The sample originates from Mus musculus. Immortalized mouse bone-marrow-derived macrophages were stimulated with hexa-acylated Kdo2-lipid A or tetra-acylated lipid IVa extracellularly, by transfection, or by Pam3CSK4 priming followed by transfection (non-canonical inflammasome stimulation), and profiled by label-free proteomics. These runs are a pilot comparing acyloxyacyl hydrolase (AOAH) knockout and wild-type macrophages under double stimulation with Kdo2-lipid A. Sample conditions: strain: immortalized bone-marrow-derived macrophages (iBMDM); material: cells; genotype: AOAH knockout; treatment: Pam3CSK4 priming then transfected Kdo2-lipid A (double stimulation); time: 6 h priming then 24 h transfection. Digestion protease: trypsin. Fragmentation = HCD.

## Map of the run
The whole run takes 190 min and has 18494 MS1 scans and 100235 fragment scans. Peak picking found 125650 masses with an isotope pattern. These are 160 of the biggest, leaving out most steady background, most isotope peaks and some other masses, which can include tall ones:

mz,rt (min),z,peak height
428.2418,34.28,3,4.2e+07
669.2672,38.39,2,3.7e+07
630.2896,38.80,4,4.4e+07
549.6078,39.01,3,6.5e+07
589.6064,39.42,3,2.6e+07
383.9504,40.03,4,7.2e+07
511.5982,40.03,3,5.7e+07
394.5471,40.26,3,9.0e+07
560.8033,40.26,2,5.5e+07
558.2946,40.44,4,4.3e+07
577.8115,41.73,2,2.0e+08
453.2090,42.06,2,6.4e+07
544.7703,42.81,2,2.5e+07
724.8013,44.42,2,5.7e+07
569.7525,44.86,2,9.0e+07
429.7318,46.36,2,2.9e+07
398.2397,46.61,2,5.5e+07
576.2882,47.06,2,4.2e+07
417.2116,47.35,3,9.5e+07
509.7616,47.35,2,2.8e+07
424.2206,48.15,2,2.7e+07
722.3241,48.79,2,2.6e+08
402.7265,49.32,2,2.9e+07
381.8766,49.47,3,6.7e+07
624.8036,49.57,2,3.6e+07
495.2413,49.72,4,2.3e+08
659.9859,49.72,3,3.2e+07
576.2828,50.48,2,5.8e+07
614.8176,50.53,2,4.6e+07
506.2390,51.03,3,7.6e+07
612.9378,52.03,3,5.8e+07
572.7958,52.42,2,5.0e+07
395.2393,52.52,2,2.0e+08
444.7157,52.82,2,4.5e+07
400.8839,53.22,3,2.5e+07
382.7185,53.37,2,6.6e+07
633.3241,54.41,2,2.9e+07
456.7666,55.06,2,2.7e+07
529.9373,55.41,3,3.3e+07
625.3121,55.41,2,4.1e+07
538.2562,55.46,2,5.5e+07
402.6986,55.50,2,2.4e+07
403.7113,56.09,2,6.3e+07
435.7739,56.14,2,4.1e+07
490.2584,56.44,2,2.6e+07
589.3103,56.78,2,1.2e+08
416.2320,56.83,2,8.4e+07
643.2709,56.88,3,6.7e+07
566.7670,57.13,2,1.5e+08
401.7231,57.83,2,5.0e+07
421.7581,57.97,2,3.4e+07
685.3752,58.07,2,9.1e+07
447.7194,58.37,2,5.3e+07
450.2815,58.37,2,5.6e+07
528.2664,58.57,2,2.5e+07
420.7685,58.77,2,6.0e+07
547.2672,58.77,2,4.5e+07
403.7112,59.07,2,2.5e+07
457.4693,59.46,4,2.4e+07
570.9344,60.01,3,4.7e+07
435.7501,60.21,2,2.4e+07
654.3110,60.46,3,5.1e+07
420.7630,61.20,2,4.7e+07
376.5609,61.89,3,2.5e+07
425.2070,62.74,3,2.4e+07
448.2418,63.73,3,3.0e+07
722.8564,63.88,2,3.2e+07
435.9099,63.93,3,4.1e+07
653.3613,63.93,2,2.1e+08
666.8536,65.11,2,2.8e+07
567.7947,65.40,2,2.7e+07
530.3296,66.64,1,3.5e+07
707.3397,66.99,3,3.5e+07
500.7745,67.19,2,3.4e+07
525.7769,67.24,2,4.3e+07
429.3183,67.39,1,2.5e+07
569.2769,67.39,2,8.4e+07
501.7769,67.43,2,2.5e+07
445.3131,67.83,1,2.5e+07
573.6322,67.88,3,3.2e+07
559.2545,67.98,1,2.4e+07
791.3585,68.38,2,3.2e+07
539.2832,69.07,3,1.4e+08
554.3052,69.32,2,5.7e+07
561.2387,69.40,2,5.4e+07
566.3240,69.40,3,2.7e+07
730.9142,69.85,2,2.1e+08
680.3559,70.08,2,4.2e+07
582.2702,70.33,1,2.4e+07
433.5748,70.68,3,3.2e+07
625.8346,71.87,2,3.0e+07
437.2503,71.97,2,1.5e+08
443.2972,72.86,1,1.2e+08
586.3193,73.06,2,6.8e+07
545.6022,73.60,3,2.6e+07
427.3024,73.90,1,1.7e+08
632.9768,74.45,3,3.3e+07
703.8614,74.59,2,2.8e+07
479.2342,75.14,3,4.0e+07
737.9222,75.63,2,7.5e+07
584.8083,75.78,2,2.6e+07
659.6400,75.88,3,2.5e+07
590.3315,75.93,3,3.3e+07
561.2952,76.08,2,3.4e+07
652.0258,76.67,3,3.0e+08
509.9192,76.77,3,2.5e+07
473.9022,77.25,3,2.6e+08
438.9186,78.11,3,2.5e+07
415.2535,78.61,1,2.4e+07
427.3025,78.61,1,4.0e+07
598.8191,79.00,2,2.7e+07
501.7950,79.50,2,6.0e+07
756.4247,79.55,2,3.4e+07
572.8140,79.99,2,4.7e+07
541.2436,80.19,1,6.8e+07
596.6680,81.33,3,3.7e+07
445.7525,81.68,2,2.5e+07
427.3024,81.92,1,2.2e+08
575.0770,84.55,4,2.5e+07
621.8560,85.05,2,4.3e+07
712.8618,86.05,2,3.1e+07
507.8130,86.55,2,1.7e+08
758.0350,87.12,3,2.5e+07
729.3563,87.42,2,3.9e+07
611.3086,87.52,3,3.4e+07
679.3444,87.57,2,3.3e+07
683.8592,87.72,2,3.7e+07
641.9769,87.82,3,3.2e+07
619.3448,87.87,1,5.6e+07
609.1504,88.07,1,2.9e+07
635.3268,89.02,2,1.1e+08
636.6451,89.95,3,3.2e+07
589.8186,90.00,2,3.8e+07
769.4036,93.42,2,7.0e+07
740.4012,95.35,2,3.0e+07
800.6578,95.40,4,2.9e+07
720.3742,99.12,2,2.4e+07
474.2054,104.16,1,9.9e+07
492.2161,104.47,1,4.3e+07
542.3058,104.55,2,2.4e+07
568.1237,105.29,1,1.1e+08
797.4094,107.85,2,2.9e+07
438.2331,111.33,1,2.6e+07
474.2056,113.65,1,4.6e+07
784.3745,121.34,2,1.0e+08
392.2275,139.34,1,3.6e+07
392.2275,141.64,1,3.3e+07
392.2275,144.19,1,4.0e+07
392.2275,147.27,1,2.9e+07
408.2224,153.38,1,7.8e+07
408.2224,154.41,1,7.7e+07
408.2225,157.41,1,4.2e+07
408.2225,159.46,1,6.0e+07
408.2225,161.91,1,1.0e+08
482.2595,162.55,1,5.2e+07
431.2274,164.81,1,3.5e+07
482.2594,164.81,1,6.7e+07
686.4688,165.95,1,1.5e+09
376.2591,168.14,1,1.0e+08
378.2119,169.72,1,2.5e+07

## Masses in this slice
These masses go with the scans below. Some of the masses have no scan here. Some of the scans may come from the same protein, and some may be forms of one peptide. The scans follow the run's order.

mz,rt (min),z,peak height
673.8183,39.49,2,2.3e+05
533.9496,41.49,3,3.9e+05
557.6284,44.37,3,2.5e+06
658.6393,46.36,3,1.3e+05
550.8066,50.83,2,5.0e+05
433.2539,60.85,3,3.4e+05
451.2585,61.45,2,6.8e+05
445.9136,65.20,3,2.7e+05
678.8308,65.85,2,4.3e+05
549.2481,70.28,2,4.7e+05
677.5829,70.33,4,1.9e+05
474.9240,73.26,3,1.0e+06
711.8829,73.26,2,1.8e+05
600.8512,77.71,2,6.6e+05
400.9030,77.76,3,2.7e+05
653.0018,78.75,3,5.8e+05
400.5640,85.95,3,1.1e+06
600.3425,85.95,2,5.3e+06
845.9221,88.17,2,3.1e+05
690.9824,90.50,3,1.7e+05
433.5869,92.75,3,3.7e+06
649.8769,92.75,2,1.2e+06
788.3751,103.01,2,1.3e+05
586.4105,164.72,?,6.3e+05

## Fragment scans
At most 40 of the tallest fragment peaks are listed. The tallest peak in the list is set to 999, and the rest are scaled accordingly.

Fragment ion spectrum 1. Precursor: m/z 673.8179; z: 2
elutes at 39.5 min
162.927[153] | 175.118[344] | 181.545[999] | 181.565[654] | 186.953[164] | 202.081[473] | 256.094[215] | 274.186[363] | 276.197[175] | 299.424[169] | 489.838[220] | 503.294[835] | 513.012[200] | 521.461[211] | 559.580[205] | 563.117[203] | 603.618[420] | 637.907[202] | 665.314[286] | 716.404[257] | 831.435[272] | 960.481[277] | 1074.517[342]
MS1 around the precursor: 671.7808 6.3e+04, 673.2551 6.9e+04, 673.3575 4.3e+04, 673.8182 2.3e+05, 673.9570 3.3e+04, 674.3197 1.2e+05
Best candidate: NSANEDNVTQVR 0.99
Peaks accounted for:
- 175.118: y(1)
- 202.081: b(2)
- 256.094: b(3)-NH3
- 274.186: y(2)
- 503.294: y(4)
- 665.314: prec-NH3^2
- 716.404: y(6)
- 831.435: y(7)
- 960.481: y(8)
- 1074.517: y(9)

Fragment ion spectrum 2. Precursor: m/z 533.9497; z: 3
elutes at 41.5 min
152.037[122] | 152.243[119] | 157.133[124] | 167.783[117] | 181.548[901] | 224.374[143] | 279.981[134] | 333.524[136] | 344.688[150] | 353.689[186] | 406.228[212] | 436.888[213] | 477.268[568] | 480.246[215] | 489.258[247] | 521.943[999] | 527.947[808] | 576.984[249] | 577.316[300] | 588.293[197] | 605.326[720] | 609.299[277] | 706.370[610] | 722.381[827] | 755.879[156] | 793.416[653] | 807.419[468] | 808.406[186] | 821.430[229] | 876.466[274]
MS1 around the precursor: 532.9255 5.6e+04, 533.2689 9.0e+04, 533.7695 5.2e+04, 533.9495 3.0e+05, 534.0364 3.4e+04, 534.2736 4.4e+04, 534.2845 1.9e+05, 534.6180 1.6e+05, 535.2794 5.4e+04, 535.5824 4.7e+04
Best candidate: ALAHSEIATTQAASTK 0.90
Peaks accounted for:
- 157.133: a(2)
- 344.688: y(7)-H2O^2
- 353.689: y(7)^2
- 406.228: y(4)
- 477.268: y(5)
- 489.258: b(10)-H2O^2
- 527.947: prec-H2O^3
- 588.293: y(6)-NH3
- 605.326: y(6)
- 609.299: b(6)
- 706.370: y(7)
- 722.381: b(7)
- 793.416: b(8)
- 807.419: y(8)

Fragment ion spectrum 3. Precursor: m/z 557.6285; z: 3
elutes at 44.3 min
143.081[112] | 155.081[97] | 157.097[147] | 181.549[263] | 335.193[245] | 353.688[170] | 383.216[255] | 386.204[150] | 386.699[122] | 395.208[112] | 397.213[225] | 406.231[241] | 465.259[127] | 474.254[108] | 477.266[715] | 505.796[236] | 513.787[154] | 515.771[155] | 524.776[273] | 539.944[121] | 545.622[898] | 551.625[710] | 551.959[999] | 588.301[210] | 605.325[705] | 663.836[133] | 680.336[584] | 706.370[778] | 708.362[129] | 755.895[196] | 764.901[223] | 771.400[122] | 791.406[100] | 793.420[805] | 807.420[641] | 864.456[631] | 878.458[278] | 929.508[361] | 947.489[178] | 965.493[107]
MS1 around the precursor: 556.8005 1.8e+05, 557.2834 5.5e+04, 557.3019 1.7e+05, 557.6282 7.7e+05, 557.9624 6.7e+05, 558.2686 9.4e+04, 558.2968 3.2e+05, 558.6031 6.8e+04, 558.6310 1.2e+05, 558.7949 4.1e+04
Compared with scan 2, the neutral mass is about 71.04 Da heavier. Recurring here: that scan's y(4), y(5), y(6), y(7), y(7)^2 and y(8). Shifted by that mass: scan 2's b(6) to 680.336 (b(7) here), b(7) to 793.420 (b(8) here), b(8) to 864.456 (b(9) here).
Best candidate: AALAHSEIATTQAASTK 0.99
Peaks accounted for:
- 143.081: b(2)
- 335.193: y(3)
- 353.688: y(7)^2
- 395.208: y(8)-H2O^2
- 397.213: b(8)^2
- 406.231: y(4)
- 474.254: b(10)-H2O^2
- 477.266: y(5)
- 524.776: b(11)-H2O^2
- 551.625: prec-H2O^3
- 551.959: prec-H2O^3 13C
- 588.301: y(6)-NH3
- 605.325: y(6)
- 663.836: y(13)-H2O^2
- 680.336: b(7)
- 706.370: y(7)
- 708.362: y(14)^2
- 755.895: y(15)-H2O^2
- 764.901: y(15)^2
- 793.420: b(8)
- 807.420: y(8)
- 864.456: b(9)
- 878.458: y(9)
- 947.489: b(10)-H2O

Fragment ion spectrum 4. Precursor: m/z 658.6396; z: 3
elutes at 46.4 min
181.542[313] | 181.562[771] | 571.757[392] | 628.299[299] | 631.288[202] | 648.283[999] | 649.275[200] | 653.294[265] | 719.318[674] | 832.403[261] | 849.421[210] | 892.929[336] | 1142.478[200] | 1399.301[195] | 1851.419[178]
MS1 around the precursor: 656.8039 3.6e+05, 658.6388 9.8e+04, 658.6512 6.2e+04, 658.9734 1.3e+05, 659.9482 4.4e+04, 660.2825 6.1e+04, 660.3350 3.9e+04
Best candidate: LEEREGDAQNLAPDDSSK 0.60
Peaks accounted for:
- 571.757: b(10)^2
- 628.299: b(11)^2
- 648.283: y(6)
- 719.318: y(7)
- 832.403: y(8)

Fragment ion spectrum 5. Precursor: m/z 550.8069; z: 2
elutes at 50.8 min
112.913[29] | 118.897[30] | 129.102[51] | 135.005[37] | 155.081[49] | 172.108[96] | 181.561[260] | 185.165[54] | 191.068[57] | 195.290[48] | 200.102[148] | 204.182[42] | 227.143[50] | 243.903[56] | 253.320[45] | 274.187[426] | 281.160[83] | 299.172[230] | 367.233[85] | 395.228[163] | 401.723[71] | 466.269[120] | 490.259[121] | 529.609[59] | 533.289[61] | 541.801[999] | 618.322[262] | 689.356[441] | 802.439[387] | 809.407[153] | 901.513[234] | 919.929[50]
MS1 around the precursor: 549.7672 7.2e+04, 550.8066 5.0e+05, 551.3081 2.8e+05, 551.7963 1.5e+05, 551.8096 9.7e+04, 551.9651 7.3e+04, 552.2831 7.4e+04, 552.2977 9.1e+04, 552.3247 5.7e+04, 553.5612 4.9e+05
Best candidate: QAVLAQTDVR 0.99
Peaks accounted for:
- 172.108: a(2)
- 200.102: b(2)
- 274.187: y(2)
- 281.160: b(3)-H2O
- 299.172: b(3)
- 395.228: b(4)-NH3
- 401.723: y(7)^2
- 466.269: b(5)-NH3
- 490.259: y(4)
- 541.801: prec-H2O^2
- 618.322: y(5)
- 689.356: y(6)
- 802.439: y(7)
- 809.407: b(8)-H2O
- 901.513: y(8)

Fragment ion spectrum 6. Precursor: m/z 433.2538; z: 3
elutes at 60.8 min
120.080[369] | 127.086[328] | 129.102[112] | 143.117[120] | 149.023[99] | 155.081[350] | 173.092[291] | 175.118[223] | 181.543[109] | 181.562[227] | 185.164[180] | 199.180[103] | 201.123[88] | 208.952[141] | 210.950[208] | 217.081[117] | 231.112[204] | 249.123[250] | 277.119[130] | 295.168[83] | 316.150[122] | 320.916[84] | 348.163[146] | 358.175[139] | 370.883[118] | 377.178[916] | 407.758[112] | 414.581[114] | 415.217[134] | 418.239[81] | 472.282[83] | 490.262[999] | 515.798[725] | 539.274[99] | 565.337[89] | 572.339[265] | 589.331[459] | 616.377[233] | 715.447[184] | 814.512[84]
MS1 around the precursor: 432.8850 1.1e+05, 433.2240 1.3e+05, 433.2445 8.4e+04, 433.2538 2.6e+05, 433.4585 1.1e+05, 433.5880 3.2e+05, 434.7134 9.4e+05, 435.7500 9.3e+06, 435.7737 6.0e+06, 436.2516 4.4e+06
Best candidate: GPISEVVVVKDR 0.99
Peaks accounted for:
- 127.086: a(2)
- 155.081: b(2)
- 175.118: y(1)
- 316.150: int SEV
- 407.758: y(7)^2
- 415.217: int SEVV
- 418.239: y(3)
- 472.282: y(8)^2
- 515.798: y(9)^2
- 572.339: y(10)^2
- 616.377: y(5)
- 715.447: y(6)
- 814.512: y(7)

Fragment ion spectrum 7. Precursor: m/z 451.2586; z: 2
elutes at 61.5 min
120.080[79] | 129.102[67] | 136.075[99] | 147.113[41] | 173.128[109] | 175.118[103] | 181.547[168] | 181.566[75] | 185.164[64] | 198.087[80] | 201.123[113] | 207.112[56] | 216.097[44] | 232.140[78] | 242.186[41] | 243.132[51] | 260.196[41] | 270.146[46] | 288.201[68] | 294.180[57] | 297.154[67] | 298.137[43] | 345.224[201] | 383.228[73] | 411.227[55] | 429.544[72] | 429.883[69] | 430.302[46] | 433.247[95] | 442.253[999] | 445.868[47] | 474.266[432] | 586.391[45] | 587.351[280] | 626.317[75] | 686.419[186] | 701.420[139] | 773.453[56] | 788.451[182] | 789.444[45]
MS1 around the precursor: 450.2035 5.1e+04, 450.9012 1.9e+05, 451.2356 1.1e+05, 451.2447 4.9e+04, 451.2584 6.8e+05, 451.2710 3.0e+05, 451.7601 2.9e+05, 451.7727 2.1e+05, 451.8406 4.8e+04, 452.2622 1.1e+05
Best candidate: QSVIELGR 0.99
Peaks accounted for:
- 175.118: y(1)
- 198.087: b(2)-H2O
- 216.097: b(2)
- 232.140: y(2)
- 243.132: int IE
- 294.180: y(5)^2
- 297.154: b(3)-H2O
- 298.137: b(3)-NH3
- 345.224: y(3)
- 411.227: b(4)-NH3
- 442.253: prec-H2O^2
- 474.266: y(4)
- 587.351: y(5)
- 686.419: y(6)
- 773.453: y(7)

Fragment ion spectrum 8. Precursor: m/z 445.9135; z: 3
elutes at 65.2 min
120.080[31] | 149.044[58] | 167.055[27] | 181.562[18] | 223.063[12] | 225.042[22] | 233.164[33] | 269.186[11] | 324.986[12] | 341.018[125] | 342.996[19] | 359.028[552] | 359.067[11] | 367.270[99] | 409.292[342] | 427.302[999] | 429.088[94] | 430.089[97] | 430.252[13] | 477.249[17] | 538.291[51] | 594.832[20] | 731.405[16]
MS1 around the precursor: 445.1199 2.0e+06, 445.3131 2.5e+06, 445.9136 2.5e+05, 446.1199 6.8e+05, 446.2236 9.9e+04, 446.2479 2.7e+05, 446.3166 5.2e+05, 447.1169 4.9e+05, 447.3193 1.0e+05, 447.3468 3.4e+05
Best candidate: FLSEKDSLLQR 0.90
Peaks accounted for:
- 120.080: F immonium
- 233.164: a(2)
- 430.252: y(7)^2
- 538.291: y(9)^2
- 594.832: y(10)^2
- 731.405: y(6)

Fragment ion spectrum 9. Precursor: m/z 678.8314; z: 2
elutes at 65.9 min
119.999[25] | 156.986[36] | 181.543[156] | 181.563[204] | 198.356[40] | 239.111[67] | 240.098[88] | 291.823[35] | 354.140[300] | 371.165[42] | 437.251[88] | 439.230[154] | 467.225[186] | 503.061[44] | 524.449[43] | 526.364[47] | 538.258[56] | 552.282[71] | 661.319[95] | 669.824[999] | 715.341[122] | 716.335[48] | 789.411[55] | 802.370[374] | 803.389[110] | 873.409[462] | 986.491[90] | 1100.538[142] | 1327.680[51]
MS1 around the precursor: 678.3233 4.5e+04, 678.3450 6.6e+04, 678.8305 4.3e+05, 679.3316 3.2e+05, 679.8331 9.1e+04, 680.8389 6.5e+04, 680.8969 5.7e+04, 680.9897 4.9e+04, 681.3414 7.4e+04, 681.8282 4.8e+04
Best candidate: QQNLASYDYVR 0.99
Peaks accounted for:
- 239.111: b(2)-H2O
- 240.098: b(2)-NH3
- 354.140: b(3)-NH3
- 371.165: b(3)
- 437.251: y(3)
- 467.225: b(4)-NH3
- 538.258: b(5)-NH3
- 552.282: y(4)
- 669.824: prec-H2O^2
- 715.341: y(5)
- 802.370: y(6)
- 873.409: y(7)
- 986.491: y(8)
- 1100.538: y(9)

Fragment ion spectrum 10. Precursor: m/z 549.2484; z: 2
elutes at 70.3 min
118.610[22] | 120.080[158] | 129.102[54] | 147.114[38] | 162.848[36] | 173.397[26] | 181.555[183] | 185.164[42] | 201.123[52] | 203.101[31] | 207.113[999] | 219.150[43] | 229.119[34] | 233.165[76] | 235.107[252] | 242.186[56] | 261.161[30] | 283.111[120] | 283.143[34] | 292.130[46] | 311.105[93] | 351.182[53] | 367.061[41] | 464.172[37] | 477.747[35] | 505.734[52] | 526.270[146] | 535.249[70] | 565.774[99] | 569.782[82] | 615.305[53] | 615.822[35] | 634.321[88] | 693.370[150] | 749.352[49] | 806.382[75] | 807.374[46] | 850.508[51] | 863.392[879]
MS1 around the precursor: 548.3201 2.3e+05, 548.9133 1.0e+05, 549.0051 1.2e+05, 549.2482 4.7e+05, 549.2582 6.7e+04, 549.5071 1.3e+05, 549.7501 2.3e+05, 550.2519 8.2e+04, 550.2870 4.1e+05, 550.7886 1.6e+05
Best candidate: SFGGDVSWDK 0.99
Peaks accounted for:
- 120.080: F immonium
- 129.102: y(1)-H2O
- 147.114: y(1)
- 207.113: a(2)
- 235.107: b(2)
- 292.130: b(3)
- 464.172: b(5)
- 505.734: y(9)^2
- 535.249: y(4)
- 634.321: y(5)
- 749.352: y(6)
- 806.382: y(7)
- 863.392: y(8)

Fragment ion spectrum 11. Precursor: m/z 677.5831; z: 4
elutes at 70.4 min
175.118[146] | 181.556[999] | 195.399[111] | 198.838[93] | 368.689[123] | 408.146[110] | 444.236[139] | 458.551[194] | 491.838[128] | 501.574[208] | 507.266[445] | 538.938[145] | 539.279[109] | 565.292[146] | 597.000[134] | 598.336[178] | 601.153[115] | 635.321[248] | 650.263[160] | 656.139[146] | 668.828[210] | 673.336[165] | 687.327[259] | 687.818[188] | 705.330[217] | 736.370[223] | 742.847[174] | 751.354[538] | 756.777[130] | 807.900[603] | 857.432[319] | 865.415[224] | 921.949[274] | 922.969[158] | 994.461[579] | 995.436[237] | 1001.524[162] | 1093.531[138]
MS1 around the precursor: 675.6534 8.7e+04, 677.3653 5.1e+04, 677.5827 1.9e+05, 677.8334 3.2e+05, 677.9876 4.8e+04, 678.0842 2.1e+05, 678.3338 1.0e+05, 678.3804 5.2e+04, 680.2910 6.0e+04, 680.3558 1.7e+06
Best candidate: RLQEDKEQM(+15.99)AQQLVEETQGFQR 0.90
Peaks accounted for:
- 175.118: y(1)
- 368.689: y(6)^2
- 458.551: b(11)^3
- 507.266: y(4)
- 538.938: b(13)^3
- 635.321: y(5)
- 673.336: prec-NH3^4
- 687.327: b(11)^2
- 736.370: y(6)
- 742.847: b(12)-NH3^2
- 751.354: b(12)^2
- 807.900: b(13)^2
- 857.432: b(14)^2
- 865.415: y(7)
- 921.949: b(15)^2
- 994.461: y(8)
- 1093.531: y(9)

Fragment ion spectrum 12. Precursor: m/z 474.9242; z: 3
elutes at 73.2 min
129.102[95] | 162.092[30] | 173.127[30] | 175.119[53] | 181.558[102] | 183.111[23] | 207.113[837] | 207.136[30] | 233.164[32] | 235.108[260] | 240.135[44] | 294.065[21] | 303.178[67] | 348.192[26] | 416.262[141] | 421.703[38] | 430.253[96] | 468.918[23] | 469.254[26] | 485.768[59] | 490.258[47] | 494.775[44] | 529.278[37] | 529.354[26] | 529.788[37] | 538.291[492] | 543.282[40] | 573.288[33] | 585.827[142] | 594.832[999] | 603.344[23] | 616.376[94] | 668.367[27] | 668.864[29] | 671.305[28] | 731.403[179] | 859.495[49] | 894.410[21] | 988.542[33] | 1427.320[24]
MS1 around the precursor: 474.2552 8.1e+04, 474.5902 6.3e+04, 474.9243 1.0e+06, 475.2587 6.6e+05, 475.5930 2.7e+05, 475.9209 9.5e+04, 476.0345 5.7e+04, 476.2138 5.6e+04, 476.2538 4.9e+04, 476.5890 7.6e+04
Relative to scan 8, this peptide measures about 87.03 Da heavier. Shared peaks include that scan's y(6), y(7)^2, y(9)^2 and y(10)^2.
Best candidate: SFLSEKDSLLQR 0.99
Peaks accounted for:
- 175.119: y(1)
- 207.113: a(2)
- 235.108: b(2)
- 303.178: y(2)
- 348.192: b(3)
- 416.262: y(3)
- 430.253: y(7)^2
- 468.918: prec-H2O^3
- 469.254: prec-H2O^3 13C
- 485.768: y(8)-H2O^2
- 494.775: y(8)^2
- 538.291: y(9)^2
- 585.827: y(10)-H2O^2
- 594.832: y(10)^2
- 616.376: y(5)
- 668.367: y(11)^2
- 668.864: y(11)^2 13C
- 731.403: y(6)
- 859.495: y(7)
- 988.542: y(8)

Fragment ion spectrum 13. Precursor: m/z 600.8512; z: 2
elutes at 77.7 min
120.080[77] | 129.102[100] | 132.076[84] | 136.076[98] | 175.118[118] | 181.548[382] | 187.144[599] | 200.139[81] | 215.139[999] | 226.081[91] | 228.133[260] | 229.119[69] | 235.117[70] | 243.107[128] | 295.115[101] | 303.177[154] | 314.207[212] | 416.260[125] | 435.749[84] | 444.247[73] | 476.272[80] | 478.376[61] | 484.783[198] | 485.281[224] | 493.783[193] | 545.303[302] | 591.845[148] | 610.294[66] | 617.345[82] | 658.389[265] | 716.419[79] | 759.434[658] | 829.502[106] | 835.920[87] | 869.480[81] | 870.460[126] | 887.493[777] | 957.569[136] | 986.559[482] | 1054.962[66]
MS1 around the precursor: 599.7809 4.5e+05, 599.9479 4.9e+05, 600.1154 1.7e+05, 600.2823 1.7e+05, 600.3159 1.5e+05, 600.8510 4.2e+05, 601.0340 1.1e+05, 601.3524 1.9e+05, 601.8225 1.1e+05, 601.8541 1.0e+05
Best candidate: TLVQTLEIQR 0.99
Peaks accounted for:
- 175.118: y(1)
- 187.144: a(2)
- 200.139: int VQ-CO
- 215.139: b(2)
- 228.133: int VQ
- 303.177: y(2)
- 314.207: b(3)
- 416.260: y(3)
- 444.247: y(7)^2
- 484.783: y(8)-H2O^2
- 485.281: y(8)-H2O^2 13C
- 493.783: y(8)^2
- 545.303: y(4)
- 591.845: prec-H2O^2
- 658.389: y(5)
- 759.434: y(6)
- 869.480: y(7)-H2O
- 870.460: y(7)-NH3
- 887.493: y(7)
- 986.559: y(8)

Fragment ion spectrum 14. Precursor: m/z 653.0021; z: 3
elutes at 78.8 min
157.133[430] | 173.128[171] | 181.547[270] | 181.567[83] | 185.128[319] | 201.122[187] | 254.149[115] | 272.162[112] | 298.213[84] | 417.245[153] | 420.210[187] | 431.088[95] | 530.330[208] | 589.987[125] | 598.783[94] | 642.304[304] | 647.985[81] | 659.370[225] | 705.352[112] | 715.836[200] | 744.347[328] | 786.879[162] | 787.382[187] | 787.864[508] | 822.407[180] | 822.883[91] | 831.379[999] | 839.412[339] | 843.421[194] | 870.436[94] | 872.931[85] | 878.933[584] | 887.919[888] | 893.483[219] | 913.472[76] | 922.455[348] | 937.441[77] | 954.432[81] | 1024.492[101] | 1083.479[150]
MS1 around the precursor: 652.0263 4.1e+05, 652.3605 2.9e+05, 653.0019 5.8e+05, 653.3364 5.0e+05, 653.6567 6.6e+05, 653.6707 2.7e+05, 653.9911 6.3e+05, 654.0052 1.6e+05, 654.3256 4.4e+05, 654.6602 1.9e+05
Best candidate: LSALYKQESDYEILER 0.99
Peaks accounted for:
- 173.128: a(2)
- 201.122: b(2)
- 254.149: b(3)-H2O
- 272.162: b(3)
- 417.245: y(3)
- 530.330: y(4)
- 659.370: y(5)
- 705.352: y(11)^2
- 786.879: y(12)^2
- 787.382: y(12)^2 13C
- 843.421: y(13)^2
- 870.436: y(14)-NH3^2
- 878.933: y(14)^2
- 922.455: y(15)^2
- 1024.492: y(8)

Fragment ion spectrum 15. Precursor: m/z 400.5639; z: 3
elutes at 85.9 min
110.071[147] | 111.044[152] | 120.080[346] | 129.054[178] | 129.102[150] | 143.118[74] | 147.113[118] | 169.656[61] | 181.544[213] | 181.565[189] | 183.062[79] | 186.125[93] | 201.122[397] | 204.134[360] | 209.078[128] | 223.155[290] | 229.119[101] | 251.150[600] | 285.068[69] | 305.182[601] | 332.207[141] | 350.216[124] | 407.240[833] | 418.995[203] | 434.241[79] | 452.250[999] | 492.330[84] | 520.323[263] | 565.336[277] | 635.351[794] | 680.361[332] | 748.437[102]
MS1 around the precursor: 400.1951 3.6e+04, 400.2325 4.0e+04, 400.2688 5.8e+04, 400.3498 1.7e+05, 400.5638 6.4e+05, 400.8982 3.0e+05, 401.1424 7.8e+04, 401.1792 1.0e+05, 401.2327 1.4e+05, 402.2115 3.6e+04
Best candidate: HLVGIDIFTGK 0.99
Peaks accounted for:
- 110.071: H immonium
- 120.080: F immonium
- 129.102: y(1)-H2O
- 147.113: y(1)
- 186.125: y(2)-H2O
- 201.122: int ID-CO
- 204.134: y(2)
- 223.155: a(2)
- 229.119: int ID
- 251.150: b(2)
- 305.182: y(3)
- 332.207: b(3)-H2O
- 350.216: b(3)
- 407.240: b(4)
- 434.241: y(4)-H2O
- 452.250: y(4)
- 492.330: a(5)
- 520.323: b(5)
- 565.336: y(5)
- 635.351: b(6)
- 680.361: y(6)
- 748.437: b(7)

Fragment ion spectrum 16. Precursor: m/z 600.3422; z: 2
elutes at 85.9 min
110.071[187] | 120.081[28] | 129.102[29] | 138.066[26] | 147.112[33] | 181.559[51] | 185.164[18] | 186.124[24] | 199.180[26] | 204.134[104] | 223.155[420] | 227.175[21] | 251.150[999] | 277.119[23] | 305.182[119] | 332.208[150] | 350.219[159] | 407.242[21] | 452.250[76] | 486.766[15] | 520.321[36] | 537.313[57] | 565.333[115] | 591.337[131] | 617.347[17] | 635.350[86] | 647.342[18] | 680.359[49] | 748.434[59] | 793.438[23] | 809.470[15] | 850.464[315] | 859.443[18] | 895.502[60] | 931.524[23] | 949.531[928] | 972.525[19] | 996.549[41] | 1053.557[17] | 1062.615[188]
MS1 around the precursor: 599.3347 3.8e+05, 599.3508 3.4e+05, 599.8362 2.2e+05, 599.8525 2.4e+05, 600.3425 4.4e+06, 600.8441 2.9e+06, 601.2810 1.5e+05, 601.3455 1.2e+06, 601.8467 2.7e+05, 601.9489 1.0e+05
Same neutral mass as scan 15, at another charge and at about the same time. Recurring here: scan 15's b(6), b(7), y(1), y(2), y(3), y(4), y(5) and y(6).
Best candidate: HLVGIDIFTGK 0.99
Peaks accounted for:
- 110.071: H immonium
- 120.081: F immonium
- 129.102: y(1)-H2O
- 147.112: y(1)
- 186.124: y(2)-H2O
- 204.134: y(2)
- 223.155: a(2)
- 251.150: b(2)
- 305.182: y(3)
- 332.208: b(3)-H2O
- 350.219: b(3)
- 407.242: b(4)
- 452.250: y(4)
- 520.321: b(5)
- 565.333: y(5)
- 591.337: prec-H2O^2
- 635.350: b(6)
- 680.359: y(6)
- 748.434: b(7)
- 793.438: y(7)
- 850.464: y(8)
- 895.502: b(8)
- 931.524: y(9)-H2O
- 949.531: y(9)
- 996.549: b(9)
- 1062.615: y(10)

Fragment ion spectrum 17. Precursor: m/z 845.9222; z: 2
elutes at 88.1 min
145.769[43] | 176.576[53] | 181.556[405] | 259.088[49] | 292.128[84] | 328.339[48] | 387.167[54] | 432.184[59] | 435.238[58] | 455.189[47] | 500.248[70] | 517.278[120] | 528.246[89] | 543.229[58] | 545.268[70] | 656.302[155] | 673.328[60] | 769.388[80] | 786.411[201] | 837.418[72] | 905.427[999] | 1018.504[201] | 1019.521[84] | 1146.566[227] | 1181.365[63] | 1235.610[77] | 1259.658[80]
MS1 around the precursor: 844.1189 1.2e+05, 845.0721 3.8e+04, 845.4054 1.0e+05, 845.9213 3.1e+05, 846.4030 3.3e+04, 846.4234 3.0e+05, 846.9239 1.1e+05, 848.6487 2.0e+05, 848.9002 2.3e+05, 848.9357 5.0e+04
Best candidate: GPNYLQIPVNC(+57.02)PYR 0.90
Peaks accounted for:
- 432.184: b(4)
- 435.238: y(3)
- 517.278: a(5)
- 528.246: b(5)-NH3
- 545.268: b(5)
- 656.302: b(6)-NH3
- 673.328: b(6)
- 769.388: b(7)-NH3
- 786.411: b(7)
- 837.418: prec-NH3^2
- 905.427: y(7)
- 1018.504: y(8)
- 1146.566: y(9)
- 1259.658: y(10)

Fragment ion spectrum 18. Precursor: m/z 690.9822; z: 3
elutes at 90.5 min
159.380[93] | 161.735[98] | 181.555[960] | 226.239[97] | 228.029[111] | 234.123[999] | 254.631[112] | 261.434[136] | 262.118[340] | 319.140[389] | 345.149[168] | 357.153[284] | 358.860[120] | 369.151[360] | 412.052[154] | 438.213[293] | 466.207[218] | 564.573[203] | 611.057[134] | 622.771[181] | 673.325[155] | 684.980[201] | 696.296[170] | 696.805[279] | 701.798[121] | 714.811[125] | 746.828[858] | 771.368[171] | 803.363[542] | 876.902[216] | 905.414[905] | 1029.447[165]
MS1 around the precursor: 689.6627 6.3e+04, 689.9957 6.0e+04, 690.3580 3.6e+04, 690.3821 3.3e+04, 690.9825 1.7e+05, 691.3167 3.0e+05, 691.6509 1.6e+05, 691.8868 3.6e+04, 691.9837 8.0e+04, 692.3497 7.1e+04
Best candidate: (+57.02)-GFGFITFTNPEHASDAM(+15.99)R 0.30
Peaks accounted for:
- 234.123: a(2)
- 262.118: b(2)
- 319.140: b(3)
- 438.213: a(4)
- 466.207: b(4)
- 622.771: y(11)^2
- 684.980: prec-H2O^3
- 696.296: y(12)^2
- 746.828: y(13)^2
- 771.368: y(14)-CH4SO^2
- 803.363: y(14)^2
- 876.902: y(15)^2
- 905.414: y(16)^2
- 1029.447: y(9)

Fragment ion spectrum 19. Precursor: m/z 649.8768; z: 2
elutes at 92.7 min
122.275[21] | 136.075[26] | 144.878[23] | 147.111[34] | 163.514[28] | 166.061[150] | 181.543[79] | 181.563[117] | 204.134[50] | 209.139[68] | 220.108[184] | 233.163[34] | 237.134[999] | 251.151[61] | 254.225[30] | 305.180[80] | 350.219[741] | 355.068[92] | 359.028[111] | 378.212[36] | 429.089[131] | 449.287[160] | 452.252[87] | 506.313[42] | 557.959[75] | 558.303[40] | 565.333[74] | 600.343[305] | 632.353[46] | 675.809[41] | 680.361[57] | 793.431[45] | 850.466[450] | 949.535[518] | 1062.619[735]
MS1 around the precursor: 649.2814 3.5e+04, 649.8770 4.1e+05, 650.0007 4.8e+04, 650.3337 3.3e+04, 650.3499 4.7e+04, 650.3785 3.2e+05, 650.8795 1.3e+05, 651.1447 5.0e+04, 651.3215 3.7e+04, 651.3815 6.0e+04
Against scan 15, the neutral mass is about 99.07 Da heavier. The peaks in common include scan 15's y(1), y(2), y(3), y(4), y(5) and y(6). Shifted by that mass: scan 15's b(2) to 350.219 (b(3) here), b(3) to 449.287 (b(4) here), b(4) to 506.313 (b(5) here).
Best candidate: VHLVGIDIFTGK 0.99
Peaks accounted for:
- 147.111: y(1)
- 204.134: y(2)
- 209.139: a(2)
- 237.134: b(2)
- 251.151: int HL
- 305.180: y(3)
- 350.219: b(3)
- 449.287: b(4)
- 452.252: y(4)
- 506.313: b(5)
- 565.333: y(5)
- 600.343: y(11)^2
- 680.361: y(6)
- 850.466: y(8)
- 949.535: y(9)
- 1062.619: y(10)

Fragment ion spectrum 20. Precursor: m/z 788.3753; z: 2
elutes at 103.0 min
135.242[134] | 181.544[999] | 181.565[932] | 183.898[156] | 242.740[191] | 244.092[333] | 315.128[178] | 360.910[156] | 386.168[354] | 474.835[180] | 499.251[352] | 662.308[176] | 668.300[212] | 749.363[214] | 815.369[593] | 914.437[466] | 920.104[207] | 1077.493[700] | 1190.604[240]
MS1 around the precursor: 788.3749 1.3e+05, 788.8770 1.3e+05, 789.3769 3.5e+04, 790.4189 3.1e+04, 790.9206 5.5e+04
Best candidate: DAGAALYVFSEYNR 0.99
Peaks accounted for:
- 244.092: b(3)
- 315.128: b(4)
- 386.168: b(5)
- 499.251: b(6)
- 662.308: b(7)
- 668.300: y(5)
- 815.369: y(6)
- 914.437: y(7)
- 1077.493: y(8)

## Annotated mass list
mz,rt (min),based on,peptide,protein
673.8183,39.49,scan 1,NSANEDNVTQVR,Cat
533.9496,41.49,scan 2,ALAHSEIATTQAASTK,Plec
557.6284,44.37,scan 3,AALAHSEIATTQAASTK,Plec
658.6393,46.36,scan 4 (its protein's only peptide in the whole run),LEEREGDAQNLAPDDSSK (uncertain),"Chaf1b, if the peptide is right (rests on one peptide)"
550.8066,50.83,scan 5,QAVLAQTDVR,Plec
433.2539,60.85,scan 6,GPISEVVVVKDR,Rbm3
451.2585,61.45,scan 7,QSVIELGR,Iars1
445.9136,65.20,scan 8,FLSEKDSLLQR,Plec
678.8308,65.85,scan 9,QQNLASYDYVR,Plec
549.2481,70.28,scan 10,SFGGDVSWDK,Pes1
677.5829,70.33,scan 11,RLQEDKEQM(+15.99)AQQLVEETQGFQR,Plec
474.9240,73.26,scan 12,SFLSEKDSLLQR,Plec
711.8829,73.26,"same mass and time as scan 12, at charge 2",SFLSEKDSLLQR,Plec
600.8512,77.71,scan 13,TLVQTLEIQR,Plec
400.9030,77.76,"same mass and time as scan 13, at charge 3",TLVQTLEIQR,Plec
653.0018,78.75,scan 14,LSALYKQESDYEILER,Iars1
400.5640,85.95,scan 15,HLVGIDIFTGK,Eif5a (or a close relative)
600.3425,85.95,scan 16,HLVGIDIFTGK,Eif5a (or a close relative)
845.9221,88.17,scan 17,GPNYLQIPVNC(+57.02)PYR,Cat
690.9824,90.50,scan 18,(+57.02)-GFGFITFTNPEHASDAM(+15.99)R (only a guess),"Rbm3, if the peptide is right"
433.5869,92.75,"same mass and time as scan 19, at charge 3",VHLVGIDIFTGK,Eif5a (or a close relative)
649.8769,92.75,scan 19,VHLVGIDIFTGK,Eif5a (or a close relative)
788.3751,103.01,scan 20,DAGAALYVFSEYNR,Elac2
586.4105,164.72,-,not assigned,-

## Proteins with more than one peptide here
- Scans 1 and 17: 2 peptides of Catalase (Cat, P24270). These scans cover residues 367-380 and 433-444 of its 527 residues.
- Scans 2, 3, 5, 8, 9, 11, 12 and 13: 8 peptides of Plectin (Plec, Q9QXS1). These scans cover residues 1334-1343, 2490-2511, 2574-2583, 2639-2650, 2752-2768 and 3778-3788 of its 4691 residues.
- Scans 7 and 14: 2 peptides of Isoleucine--tRNA ligase, cytoplasmic (Iars1, Q8BU30). These scans cover residues 263-278 and 826-833 of its 1262 residues.
- Scans 15, 16 and 19: 2 peptides of Eukaryotic translation initiation factor 5A-1 (Eif5a, P63242). These scans cover residues 56-67 of its 154 residues. Each could also come from a close relative.